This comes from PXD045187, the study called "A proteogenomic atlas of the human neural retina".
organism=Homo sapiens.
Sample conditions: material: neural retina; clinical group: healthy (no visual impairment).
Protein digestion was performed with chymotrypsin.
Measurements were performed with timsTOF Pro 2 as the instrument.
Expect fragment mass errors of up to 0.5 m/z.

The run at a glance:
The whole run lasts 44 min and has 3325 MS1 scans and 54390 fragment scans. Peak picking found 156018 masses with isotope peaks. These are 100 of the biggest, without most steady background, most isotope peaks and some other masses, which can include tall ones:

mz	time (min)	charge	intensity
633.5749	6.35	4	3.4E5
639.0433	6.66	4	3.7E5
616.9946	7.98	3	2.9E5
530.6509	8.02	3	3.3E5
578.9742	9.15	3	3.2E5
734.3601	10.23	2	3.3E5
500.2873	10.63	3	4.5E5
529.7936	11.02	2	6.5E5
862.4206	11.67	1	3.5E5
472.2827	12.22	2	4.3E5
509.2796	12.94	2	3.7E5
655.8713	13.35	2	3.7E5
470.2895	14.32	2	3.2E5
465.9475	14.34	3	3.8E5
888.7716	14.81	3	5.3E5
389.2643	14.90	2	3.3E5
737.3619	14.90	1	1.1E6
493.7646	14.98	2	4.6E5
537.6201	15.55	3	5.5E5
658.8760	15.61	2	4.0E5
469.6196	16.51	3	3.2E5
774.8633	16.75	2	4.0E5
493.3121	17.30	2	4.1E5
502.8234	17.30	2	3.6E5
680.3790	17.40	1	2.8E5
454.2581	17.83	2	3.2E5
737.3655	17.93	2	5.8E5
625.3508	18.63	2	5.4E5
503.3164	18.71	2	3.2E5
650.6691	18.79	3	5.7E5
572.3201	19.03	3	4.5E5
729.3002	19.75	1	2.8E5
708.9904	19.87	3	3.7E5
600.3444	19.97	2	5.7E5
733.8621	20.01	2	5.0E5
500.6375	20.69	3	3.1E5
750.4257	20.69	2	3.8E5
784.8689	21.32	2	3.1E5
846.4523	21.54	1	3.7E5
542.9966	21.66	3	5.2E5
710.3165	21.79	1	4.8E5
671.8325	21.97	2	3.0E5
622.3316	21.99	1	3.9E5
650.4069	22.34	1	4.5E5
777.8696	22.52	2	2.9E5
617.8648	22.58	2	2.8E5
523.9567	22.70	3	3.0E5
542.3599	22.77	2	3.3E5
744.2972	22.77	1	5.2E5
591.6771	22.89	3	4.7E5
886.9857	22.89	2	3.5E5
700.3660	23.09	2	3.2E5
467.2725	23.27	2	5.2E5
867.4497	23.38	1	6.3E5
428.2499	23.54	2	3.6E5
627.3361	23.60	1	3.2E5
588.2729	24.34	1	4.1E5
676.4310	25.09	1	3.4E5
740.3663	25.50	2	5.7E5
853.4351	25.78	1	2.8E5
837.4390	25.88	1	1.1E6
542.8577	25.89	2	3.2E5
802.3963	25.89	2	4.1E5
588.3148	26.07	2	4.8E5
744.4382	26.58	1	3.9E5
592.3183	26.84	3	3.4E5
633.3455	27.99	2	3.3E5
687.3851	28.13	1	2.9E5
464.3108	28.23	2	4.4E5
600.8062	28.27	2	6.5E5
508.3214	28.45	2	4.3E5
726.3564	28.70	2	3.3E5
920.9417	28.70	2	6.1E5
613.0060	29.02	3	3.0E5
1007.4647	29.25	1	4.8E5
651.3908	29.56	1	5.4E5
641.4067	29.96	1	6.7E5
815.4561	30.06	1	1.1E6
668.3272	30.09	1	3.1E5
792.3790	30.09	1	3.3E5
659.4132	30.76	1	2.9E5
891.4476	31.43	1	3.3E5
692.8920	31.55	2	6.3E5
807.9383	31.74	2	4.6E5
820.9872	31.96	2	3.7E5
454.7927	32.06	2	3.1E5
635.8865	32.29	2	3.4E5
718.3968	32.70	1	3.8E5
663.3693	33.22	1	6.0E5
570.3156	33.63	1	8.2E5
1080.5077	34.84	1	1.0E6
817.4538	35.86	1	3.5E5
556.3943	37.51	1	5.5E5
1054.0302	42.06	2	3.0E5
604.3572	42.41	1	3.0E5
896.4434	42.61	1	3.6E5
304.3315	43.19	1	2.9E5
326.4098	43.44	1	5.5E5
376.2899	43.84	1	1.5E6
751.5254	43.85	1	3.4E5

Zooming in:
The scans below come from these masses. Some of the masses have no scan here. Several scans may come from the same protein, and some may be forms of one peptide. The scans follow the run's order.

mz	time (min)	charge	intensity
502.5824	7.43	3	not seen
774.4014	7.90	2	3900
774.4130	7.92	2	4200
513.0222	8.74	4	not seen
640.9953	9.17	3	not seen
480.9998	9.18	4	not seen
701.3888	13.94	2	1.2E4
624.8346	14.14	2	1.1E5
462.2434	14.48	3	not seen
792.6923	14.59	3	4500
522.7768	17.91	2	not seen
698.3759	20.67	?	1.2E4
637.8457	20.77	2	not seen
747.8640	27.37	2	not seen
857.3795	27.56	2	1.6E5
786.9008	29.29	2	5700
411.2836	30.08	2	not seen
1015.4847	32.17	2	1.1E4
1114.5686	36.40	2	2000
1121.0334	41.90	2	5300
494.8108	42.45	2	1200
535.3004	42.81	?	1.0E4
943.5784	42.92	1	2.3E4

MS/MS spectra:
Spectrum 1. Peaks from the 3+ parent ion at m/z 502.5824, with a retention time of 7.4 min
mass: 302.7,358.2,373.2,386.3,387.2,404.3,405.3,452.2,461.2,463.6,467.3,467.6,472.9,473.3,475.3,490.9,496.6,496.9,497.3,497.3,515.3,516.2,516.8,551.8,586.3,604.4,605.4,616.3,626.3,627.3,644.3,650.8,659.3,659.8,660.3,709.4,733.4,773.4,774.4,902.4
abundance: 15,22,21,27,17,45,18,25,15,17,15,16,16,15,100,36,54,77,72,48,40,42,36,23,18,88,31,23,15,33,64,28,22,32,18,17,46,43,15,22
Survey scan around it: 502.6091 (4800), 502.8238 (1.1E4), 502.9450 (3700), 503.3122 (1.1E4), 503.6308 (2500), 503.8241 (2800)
Fragment assignments: {"y5": 475.3, "y6": 604.4, "b5": 644.3, "y7": 733.4, "y4": 404.3, "b6": 773.4, "b8++": 516.2, "b4": 515.3, "b5-NH3": 627.3, "y6 M+1": 605.4, "b3": 386.3, "b9++ or y10-H2O++": 551.8, "a5 or y11-H2O++": 616.3, "a3 or y7-H2O++": 358.2, "b7": 902.4, "b11++": 659.3, "b10-H2O++ or y6-H2O": 586.3, "b12+++": 472.9, "b6 M+1": 774.4, "y6++": 302.7, "b5-H2O": 626.3}
Top candidate: KKEEEEEEASKVA
How sure: 0.99
Competing matches: nothing close
Source protein: Alpha-internexin (INA, Q16352)

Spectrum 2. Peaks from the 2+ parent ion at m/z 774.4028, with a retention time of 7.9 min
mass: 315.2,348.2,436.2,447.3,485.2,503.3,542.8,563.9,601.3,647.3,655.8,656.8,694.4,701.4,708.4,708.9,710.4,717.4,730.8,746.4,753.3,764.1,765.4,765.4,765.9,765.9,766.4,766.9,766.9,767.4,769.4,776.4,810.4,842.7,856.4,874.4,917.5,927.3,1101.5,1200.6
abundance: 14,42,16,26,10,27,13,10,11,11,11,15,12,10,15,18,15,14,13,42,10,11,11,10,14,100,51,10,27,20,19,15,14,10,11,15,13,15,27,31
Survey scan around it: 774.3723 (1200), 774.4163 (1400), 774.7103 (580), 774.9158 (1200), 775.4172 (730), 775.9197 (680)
Fragment assignments: {"b7": 746.4, "y3": 348.2, "b11": 1200.6, "b10": 1101.5, "b5": 503.3, "y4": 447.3, "b8": 874.4, "b13++": 708.4, "y13++": 710.4, "y8": 917.5, "p-H2O++": 765.4, "b8-H2O": 856.4, "b5-H2O": 485.2}
Top candidate: KSSTVQDQQVVSKN
How sure: 0.99
Competing matches: nothing close
Source protein: Actin-binding protein WASF3 (WASF3, Q9UPY6)

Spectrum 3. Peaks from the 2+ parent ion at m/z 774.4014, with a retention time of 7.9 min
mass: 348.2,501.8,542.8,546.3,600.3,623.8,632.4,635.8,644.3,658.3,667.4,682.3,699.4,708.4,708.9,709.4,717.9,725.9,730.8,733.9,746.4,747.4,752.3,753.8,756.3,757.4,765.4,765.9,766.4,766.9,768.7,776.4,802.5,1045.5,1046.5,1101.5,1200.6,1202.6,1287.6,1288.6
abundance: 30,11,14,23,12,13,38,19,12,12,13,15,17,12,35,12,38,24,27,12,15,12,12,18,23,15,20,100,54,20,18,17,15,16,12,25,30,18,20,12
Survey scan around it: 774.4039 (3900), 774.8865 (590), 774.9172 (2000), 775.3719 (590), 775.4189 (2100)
The same precursor as scan 2 and at about the same time. The peaks in common include that scan's b7, b10, b11, b13++ and y3.
Fragment assignments: {"y3": 348.2, "b11": 1200.6, "b10": 1101.5, "y5": 546.3, "b12": 1287.6, "p-H2O++": 765.4, "y9": 1045.5, "b7": 746.4, "y7": 802.5, "b13++": 708.4, "y9 M+1": 1046.5, "b12 M+1": 1288.6, "b12++": 644.3, "b9++": 501.8}
Top candidate: KSSTVQDQQVVSKN
How sure: 0.99
Competing matches: nothing close
Source protein: Actin-binding protein WASF3 (WASF3, Q9UPY6)

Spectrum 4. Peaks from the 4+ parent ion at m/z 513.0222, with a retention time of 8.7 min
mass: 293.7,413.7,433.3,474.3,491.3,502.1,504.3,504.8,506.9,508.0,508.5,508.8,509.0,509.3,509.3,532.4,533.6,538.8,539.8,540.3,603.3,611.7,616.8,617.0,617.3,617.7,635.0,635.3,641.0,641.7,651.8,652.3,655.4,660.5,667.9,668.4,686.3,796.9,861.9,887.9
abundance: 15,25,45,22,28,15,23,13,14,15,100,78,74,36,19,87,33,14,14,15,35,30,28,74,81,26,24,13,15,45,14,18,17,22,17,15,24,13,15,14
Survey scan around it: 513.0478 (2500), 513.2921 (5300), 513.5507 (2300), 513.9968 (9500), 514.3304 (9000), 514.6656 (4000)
Fragment assignments: {"p-H2O++++": 508.5, "y5": 532.4, "y16+++": 617.3, "y4": 433.3, "y11++": 603.3, "y9++": 474.3, "y6": 660.5, "y12++": 667.9, "b5++": 293.7, "y10++": 538.8, "b16++": 887.9, "b11++": 651.8, "b13+++": 506.9, "b17+++": 635.3, "y14++": 796.9}
Top candidate: SLKKEEEEEEASKVASKK
How sure: 0.99
Competing matches: nothing close
Source protein: Alpha-internexin (INA, Q16352)

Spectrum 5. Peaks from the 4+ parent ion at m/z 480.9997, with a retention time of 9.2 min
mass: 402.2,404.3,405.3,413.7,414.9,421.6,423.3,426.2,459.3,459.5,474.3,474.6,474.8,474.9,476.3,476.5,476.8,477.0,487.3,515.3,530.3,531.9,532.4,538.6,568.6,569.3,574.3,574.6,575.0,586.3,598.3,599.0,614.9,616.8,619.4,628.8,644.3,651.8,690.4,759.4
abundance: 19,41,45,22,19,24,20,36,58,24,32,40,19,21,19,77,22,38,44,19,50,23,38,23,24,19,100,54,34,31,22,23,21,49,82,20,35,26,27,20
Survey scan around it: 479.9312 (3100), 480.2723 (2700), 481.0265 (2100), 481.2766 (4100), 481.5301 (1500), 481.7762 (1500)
Relative to scan 4, this peptide measures about 128.09 Da lighter. Recurring here: scan 4's b11++. Moved by the same mass, divided by the ion's charge: that scan's y5 to 404.3 (y4 here), y6 to 532.4 (y5 here), y10++ to 474.9 (y9++ here), y16+++ to 574.6 (y15+++ here).
Fragment assignments: {"y6": 619.4, "p-H2O++++": 476.5, "y15+++": 574.6, "b8++": 487.3, "y4": 404.3, "y5": 532.4, "b5": 586.3, "y7": 690.4, "b11++": 651.8, "y9++": 474.9, "b13++": 759.4, "y5-NH3": 515.3, "b5-NH3": 569.3}
Top candidate: SLKKEEEEEEASKVASK
How sure: 0.99
Competing matches: nothing close
Source protein: Alpha-internexin (INA, Q16352)

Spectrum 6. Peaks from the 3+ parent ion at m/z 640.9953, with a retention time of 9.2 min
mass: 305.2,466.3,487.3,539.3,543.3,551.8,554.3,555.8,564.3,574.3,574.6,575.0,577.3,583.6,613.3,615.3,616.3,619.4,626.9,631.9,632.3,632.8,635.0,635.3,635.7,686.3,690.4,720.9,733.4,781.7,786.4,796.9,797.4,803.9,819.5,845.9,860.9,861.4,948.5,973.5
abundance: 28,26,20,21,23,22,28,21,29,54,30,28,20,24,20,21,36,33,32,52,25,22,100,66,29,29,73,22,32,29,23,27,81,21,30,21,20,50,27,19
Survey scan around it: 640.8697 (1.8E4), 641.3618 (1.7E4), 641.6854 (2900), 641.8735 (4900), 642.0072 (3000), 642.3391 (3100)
The same neutral mass as scan 5, at another charge and at about the same time. Shared peaks include that scan's b8++, y6, y7 and y15+++.
Fragment assignments: {"p-H2O+++": 635.0, "y7": 690.4, "y15+++": 574.3, "b10++": 616.3, "y6": 619.4, "y8": 819.5, "b12-H2O++": 686.3, "y3": 305.2, "y9": 948.5, "y14++": 796.9, "b9++": 551.8, "y10++": 539.3, "b8++": 487.3, "y15++": 860.9, "b8": 973.5}
Top candidate: SLKKEEEEEEASKVASK
How sure: 0.99
Competing matches: nothing close
Source protein: Alpha-internexin (INA, Q16352)

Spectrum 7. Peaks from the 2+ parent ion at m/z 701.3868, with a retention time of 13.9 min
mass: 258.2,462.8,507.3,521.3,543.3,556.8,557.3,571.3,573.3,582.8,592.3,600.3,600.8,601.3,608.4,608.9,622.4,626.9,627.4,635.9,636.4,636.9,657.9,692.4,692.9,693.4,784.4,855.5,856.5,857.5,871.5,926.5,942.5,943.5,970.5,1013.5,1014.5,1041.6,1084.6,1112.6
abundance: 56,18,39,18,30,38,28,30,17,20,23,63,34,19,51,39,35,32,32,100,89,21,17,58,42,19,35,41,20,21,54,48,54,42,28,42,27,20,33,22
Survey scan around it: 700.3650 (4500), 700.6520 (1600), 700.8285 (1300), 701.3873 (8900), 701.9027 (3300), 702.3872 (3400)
Fragment assignments: {"b15++": 635.9, "b14++": 600.3, "p-H2O++": 692.4, "b3": 258.2, "y14++": 608.4, "b13++": 556.8, "b7": 571.3, "a7": 543.3, "b11": 970.5, "b13": 1112.6, "b12": 1041.6, "b12++": 521.3, "y15++": 657.9}
Top candidate: SVAAGGKKAEAAASAL
How sure: 0.99
Competing matches: nothing close
Source protein: Charged multivesicular body protein 2a (CHMP2A, O43633)

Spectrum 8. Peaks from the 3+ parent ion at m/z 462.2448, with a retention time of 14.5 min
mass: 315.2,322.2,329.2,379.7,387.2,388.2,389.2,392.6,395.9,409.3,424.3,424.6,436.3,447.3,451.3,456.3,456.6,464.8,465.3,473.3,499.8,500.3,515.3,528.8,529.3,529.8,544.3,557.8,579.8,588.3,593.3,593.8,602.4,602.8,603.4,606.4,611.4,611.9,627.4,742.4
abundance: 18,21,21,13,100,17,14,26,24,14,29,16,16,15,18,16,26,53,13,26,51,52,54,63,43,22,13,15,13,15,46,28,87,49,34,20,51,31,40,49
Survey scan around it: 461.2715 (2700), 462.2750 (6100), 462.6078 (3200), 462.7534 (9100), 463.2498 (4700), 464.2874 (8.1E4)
Fragment assignments: {"b3": 387.2, "b10++": 602.4, "b9++": 528.8, "b4": 515.3, "b8++": 464.8, "y8++": 499.8, "y6": 742.4, "y5": 627.4, "b5++": 322.2, "y2": 329.2, "b3 M+1": 388.2, "b6++": 379.7}
Top candidate: RDDKKDGLKFY
How sure: 0.99
Competing matches: nothing close
Source protein: Actin-binding protein WASF3 (WASF3, Q9UPY6)

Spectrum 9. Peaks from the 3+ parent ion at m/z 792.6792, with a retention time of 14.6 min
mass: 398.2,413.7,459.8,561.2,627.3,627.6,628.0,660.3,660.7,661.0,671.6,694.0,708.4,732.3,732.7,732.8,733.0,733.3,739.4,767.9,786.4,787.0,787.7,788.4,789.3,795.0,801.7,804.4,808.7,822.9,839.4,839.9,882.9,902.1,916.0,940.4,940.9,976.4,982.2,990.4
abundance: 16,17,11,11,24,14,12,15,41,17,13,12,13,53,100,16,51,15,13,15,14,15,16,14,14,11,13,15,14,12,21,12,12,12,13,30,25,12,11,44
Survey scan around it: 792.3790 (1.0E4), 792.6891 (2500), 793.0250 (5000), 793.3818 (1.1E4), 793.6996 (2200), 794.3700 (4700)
Fragment assignments: {"y13++": 732.3, "b20+++": 660.7, "b19++": 940.4, "b17++": 839.4, "b9++": 413.7, "y3": 398.2, "p-H2O+++": 787.0, "b18++": 882.9, "y9-H2O": 976.4, "b16-H2O++": 795.0}
Top candidate: HGASSEGSLSPDTRSHASDVTDY
How sure: 0.90
Competing matches: nothing close
Source protein: Actin-binding protein WASF3 (WASF3, Q9UPY6)

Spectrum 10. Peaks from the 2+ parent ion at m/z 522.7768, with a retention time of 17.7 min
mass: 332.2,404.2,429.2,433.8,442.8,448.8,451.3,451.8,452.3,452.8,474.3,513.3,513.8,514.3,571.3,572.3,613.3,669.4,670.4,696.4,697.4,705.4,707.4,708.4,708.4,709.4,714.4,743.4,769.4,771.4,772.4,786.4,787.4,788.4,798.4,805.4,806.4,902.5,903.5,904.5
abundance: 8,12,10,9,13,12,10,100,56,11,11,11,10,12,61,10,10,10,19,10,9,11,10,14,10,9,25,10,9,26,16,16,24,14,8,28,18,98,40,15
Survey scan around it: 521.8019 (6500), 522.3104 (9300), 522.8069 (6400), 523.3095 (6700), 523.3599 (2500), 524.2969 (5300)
Fragment assignments: {"y9++": 451.8, "y9": 902.5, "y6": 571.3, "y9 M+1": 903.5, "y8": 805.4, "y8-H2O": 787.4, "y8 M+1": 806.4, "y8-H2O M+1": 788.4, "y7": 708.4, "y5 or b5": 474.3, "p-H2O++": 513.8, "y6 M+1": 572.3}
Top candidate: AAPPHPPSTGL
How sure: 0.99
Competing matches: nothing close
Source protein: Actin-binding protein WASF3 (WASF3, Q9UPY6)

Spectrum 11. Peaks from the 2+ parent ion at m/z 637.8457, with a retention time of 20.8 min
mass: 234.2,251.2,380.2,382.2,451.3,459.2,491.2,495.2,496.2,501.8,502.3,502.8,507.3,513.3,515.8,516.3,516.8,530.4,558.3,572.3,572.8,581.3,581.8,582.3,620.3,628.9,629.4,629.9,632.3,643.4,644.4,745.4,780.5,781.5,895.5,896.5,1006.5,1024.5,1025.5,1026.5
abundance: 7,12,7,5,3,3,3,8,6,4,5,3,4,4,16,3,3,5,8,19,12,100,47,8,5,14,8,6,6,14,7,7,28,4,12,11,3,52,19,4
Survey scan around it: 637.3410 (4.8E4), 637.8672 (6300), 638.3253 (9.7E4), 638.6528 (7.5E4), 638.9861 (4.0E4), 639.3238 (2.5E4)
Fragment assignments: {"y9++": 581.3, "y8": 1024.5, "y6": 780.5, "b9++ or y9-H2O++": 572.3, "y8 M+1": 1025.5, "b8++": 515.8, "y5": 643.4, "p-H2O++": 628.9, "b2": 251.2, "y7": 895.5, "b4": 495.2, "b2-NH3": 234.2, "b6": 745.4, "b3": 380.2, "y5 M+1": 644.4, "b5": 632.3, "y4": 530.4, "y4-NH3": 513.3, "y6 M+1": 781.5, "b7++": 451.3, "y8-H2O": 1006.5}
Top candidate: IHEDHLRELL
How sure: 0.99
Competing matches: nothing close
Source protein: Myosin regulatory light polypeptide 9 (MYL9, P24844)

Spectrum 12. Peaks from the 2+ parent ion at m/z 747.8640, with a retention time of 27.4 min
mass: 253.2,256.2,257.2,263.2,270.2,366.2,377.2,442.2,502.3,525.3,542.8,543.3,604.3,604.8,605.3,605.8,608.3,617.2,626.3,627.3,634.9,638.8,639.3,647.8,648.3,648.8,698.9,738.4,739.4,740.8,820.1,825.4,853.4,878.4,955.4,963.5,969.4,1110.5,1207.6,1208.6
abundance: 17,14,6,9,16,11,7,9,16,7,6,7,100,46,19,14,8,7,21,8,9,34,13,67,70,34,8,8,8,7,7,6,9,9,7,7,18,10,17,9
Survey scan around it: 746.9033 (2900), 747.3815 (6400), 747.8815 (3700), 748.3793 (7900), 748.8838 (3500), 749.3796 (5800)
Fragment assignments: {"y11++": 604.3, "y12++": 647.8, "y12-H2O++": 638.8, "y5": 626.3, "y2": 253.2, "y11": 1207.6, "b3-H2O": 270.2, "y3": 366.2, "y10": 1110.5, "y11 M+1": 1208.6, "y7": 853.4, "y5 M+1": 627.3, "b8-H2O": 738.4, "y5-H2O": 608.3}
Top candidate: VTSPAADNIEMLPH
How sure: 0.99
Competing matches: nothing close
Source protein: OCIA domain-containing protein 1 (OCIAD1, Q9NX40)

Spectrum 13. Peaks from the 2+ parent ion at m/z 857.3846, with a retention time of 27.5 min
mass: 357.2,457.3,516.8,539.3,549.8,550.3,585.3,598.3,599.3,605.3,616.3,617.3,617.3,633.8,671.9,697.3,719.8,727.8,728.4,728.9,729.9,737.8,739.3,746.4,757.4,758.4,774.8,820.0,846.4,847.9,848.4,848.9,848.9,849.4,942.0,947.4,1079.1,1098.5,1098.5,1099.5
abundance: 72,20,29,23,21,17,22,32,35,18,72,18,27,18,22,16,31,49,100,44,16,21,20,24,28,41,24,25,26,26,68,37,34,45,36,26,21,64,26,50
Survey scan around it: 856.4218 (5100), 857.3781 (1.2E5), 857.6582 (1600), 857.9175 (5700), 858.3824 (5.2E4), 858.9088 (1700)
Fragment assignments: {"b3": 357.2, "b5": 616.3, "p-H2O++": 848.4, "y11": 1098.5, "y14++": 727.8, "b5-NH3": 599.3, "b5-H2O": 598.3, "y8": 757.4, "y11++": 549.8, "y8-H2O": 739.3, "b5 M+1": 617.3}
Top candidate: QMPMQPPFPASASSTH
How sure: 0.80
Competing matches: anything else (0.20)
Source protein: Actin-binding protein WASF3 (WASF3, Q9UPY6), if the peptide is right

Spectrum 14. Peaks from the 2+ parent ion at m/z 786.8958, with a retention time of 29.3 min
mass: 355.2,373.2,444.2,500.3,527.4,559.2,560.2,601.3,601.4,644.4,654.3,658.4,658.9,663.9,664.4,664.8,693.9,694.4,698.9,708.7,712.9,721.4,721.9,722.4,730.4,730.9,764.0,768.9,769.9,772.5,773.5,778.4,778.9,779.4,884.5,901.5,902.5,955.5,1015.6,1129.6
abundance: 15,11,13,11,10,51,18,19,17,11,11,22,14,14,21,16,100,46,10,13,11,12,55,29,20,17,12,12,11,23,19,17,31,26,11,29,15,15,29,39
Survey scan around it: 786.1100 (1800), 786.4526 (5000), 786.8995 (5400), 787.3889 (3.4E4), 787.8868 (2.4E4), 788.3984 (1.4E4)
Fragment assignments: {"y12++": 693.9, "b6": 559.2, "y9": 1129.6, "y7": 901.5, "y6": 772.5, "y11++": 658.4, "b6 M+1": 560.2, "b4-H2O": 355.2, "y7 M+1": 902.5, "b5": 444.2, "b7-H2O": 654.3, "b4": 373.2, "y7-NH3": 884.5}
Top candidate: ADADADLEERLKNL
How sure: 0.99
Competing matches: nothing close
Source protein: Charged multivesicular body protein 2a (CHMP2A, O43633)

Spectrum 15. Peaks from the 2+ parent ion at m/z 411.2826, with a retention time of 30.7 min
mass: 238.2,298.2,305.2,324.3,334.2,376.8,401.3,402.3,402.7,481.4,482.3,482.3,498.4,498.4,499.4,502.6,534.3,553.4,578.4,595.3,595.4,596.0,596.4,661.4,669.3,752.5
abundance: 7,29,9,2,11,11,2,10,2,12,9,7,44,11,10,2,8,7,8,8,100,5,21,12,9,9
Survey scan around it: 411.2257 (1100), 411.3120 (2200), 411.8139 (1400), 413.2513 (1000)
Fragment assignments: {"y5": 595.4, "y4": 498.4, "y5++": 298.2, "y4-NH3": 481.4, "p-H2O++": 402.3, "b5": 534.3, "y5-NH3": 578.4, "y3": 401.3, "b3": 324.3}
Top candidate: LLPPLRI
How sure: 0.75
Competing matches: LLPPRIL (0.10); anything else (0.15)
The fragments do not clearly separate these candidates.

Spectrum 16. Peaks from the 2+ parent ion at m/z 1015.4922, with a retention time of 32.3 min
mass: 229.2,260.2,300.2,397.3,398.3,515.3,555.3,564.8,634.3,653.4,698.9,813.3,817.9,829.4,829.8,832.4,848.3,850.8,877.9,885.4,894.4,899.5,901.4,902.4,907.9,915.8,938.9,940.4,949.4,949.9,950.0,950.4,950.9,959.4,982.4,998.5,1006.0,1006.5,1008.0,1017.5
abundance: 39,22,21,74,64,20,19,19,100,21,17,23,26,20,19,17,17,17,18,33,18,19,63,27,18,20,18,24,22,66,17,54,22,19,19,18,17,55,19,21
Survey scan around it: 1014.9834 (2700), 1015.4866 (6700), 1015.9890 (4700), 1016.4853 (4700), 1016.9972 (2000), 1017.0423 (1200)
Fragment assignments: none
Top candidate: no peptide assigned

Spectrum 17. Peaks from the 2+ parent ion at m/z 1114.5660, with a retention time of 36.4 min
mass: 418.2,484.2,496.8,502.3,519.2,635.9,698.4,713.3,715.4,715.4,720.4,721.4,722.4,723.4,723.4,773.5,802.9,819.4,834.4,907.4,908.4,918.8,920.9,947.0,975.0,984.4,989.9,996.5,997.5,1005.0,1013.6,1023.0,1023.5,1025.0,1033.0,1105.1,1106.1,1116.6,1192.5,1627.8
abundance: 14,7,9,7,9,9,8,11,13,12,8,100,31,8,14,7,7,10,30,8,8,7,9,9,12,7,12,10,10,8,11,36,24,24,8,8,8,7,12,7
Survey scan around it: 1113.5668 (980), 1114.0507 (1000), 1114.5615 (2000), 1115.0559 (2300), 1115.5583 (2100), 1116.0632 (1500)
Fragment assignments: {"y7": 721.4, "y7 M+1": 722.4, "y8": 834.4, "b7": 713.3, "y10-NH3": 1013.6, "b5": 519.2, "b9": 907.4, "b5-NH3": 502.3}
Top candidate: YNPSGPPPPPPPPVIPSAQTAF
How sure: 0.60
Competing matches: anything else (0.40)
Source protein: Actin-binding protein WASF3 (WASF3, Q9UPY6), if the peptide is right

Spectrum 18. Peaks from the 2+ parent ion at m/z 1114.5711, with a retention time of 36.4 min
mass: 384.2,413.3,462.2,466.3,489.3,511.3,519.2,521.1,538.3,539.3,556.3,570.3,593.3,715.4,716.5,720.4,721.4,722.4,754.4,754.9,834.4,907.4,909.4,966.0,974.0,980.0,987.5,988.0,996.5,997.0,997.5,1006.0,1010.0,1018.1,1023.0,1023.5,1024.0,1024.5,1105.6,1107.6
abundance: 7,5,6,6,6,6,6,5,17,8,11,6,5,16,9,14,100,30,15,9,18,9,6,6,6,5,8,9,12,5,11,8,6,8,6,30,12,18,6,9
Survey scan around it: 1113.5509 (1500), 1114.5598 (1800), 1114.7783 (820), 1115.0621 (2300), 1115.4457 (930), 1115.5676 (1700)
Fragment assignments: {"y7": 721.4, "y7 M+1": 722.4, "y8": 834.4, "b9": 907.4, "b10-NH3": 987.5, "b4": 462.2, "y4": 466.3, "p-H2O++": 1105.6}
Top candidate: YNPSGPPPPPPPPVIPSAQTAF
How sure: 0.90
Competing matches: nothing close
Source protein: Actin-binding protein WASF3 (WASF3, Q9UPY6)

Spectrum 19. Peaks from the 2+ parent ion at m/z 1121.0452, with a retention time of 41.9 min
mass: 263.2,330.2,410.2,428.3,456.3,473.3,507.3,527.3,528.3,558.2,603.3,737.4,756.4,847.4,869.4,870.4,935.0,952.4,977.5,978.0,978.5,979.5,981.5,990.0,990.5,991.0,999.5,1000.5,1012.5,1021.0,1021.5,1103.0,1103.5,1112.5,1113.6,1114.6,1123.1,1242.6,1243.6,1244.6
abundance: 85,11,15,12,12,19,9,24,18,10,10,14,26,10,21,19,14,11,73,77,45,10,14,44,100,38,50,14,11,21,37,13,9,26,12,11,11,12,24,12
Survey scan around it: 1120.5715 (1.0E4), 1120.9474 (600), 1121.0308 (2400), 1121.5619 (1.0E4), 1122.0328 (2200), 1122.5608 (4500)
Relative to scan 12, this peptide measures about 746.36 Da heavier. Moved by the same mass, divided by the ion's charge: that scan's y2 to 999.5 (y8 here), y11++ to 978.0 (y17++ here), y12++ to 1021.5 (y18++ here).
Fragment assignments: {"b18++": 990.5, "y2": 263.2, "y17++": 978.0, "y8": 999.5, "y18++": 1021.5, "b8": 756.4, "y10": 1243.6, "b6": 527.3, "b9": 869.4, "y4": 473.3, "b10-NH3 or y8-H2O": 981.5, "y8 M+1": 1000.5, "b5": 456.3, "y10 M+1": 1244.6, "a5": 428.3, "b12": 1242.6}
Top candidate: VTSPAADNIEMLPHYEPIPF
How sure: 0.99
Competing matches: nothing close
Source protein: OCIA domain-containing protein 1 (OCIAD1, Q9NX40)

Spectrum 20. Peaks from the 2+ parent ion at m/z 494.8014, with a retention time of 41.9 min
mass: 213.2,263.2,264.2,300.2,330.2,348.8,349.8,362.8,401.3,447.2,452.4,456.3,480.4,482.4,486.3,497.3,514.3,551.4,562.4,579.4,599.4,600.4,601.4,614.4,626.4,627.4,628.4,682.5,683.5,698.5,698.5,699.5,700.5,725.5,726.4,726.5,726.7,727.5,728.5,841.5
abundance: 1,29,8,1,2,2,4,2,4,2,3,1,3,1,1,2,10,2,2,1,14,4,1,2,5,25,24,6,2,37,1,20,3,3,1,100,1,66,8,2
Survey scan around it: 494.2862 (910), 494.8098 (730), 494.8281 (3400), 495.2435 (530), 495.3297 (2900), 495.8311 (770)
Fragment assignments: {"b6": 726.5, "a6": 698.5, "y2": 263.2, "b5": 627.4, "a5": 599.4, "b4": 514.3, "b3": 401.3, "b4-NH3": 497.3}
Top candidate: FPRLIVPF
How sure: 0.99
Competing matches: nothing close
Source protein: Galectin-related protein (LGALSL, Q3ZCW2)

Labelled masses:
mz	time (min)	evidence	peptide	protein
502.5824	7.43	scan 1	KKEEEEEEASKVA	INA
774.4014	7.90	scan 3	KSSTVQDQQVVSKN	WASF3
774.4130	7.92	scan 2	KSSTVQDQQVVSKN	WASF3
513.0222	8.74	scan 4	SLKKEEEEEEASKVASKK	INA
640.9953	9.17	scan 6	SLKKEEEEEEASKVASK	INA
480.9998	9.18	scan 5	SLKKEEEEEEASKVASK	INA
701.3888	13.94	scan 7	SVAAGGKKAEAAASAL	CHMP2A
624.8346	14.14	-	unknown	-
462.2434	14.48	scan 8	RDDKKDGLKFY	WASF3
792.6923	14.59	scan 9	HGASSEGSLSPDTRSHASDVTDY	WASF3
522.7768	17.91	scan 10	AAPPHPPSTGL	WASF3
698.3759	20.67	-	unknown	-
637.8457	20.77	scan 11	IHEDHLRELL	MYL9
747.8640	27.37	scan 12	VTSPAADNIEMLPH	OCIAD1
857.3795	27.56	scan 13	QMPMQPPFPASASSTH (uncertain)	WASF3, if the peptide is right
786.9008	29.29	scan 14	ADADADLEERLKNL	CHMP2A
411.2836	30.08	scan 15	LLPPLRI (uncertain)	-
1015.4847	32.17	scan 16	unknown	-
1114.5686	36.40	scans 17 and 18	YNPSGPPPPPPPPVIPSAQTAF	WASF3
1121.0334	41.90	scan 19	VTSPAADNIEMLPHYEPIPF	OCIAD1
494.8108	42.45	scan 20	FPRLIVPF	LGALSL
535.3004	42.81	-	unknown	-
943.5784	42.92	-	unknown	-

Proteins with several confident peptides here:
- Scans 1, 4, 5 and 6: 3 peptides of Alpha-internexin (INA, Q16352). These scans cover residues 445-462 of its 499 residues.
- Scans 2, 3, 8, 9, 10 and 18: 5 peptides of Actin-binding protein WASF3 (WASF3, Q9UPY6). These scans cover residues 102-115, 141-151, 226-248, 338-359 and 380-390 of its 502 residues. Scans 13 and 17 may belong here too.
- Scans 7 and 14: 2 peptides of Charged multivesicular body protein 2a (CHMP2A, O43633). These scans cover residues 190-219 of its 222 residues.
- Scans 12 and 19: 2 peptides of OCIA domain-containing protein 1 (OCIAD1, Q9NX40). These scans cover residues 145-164 of its 245 residues.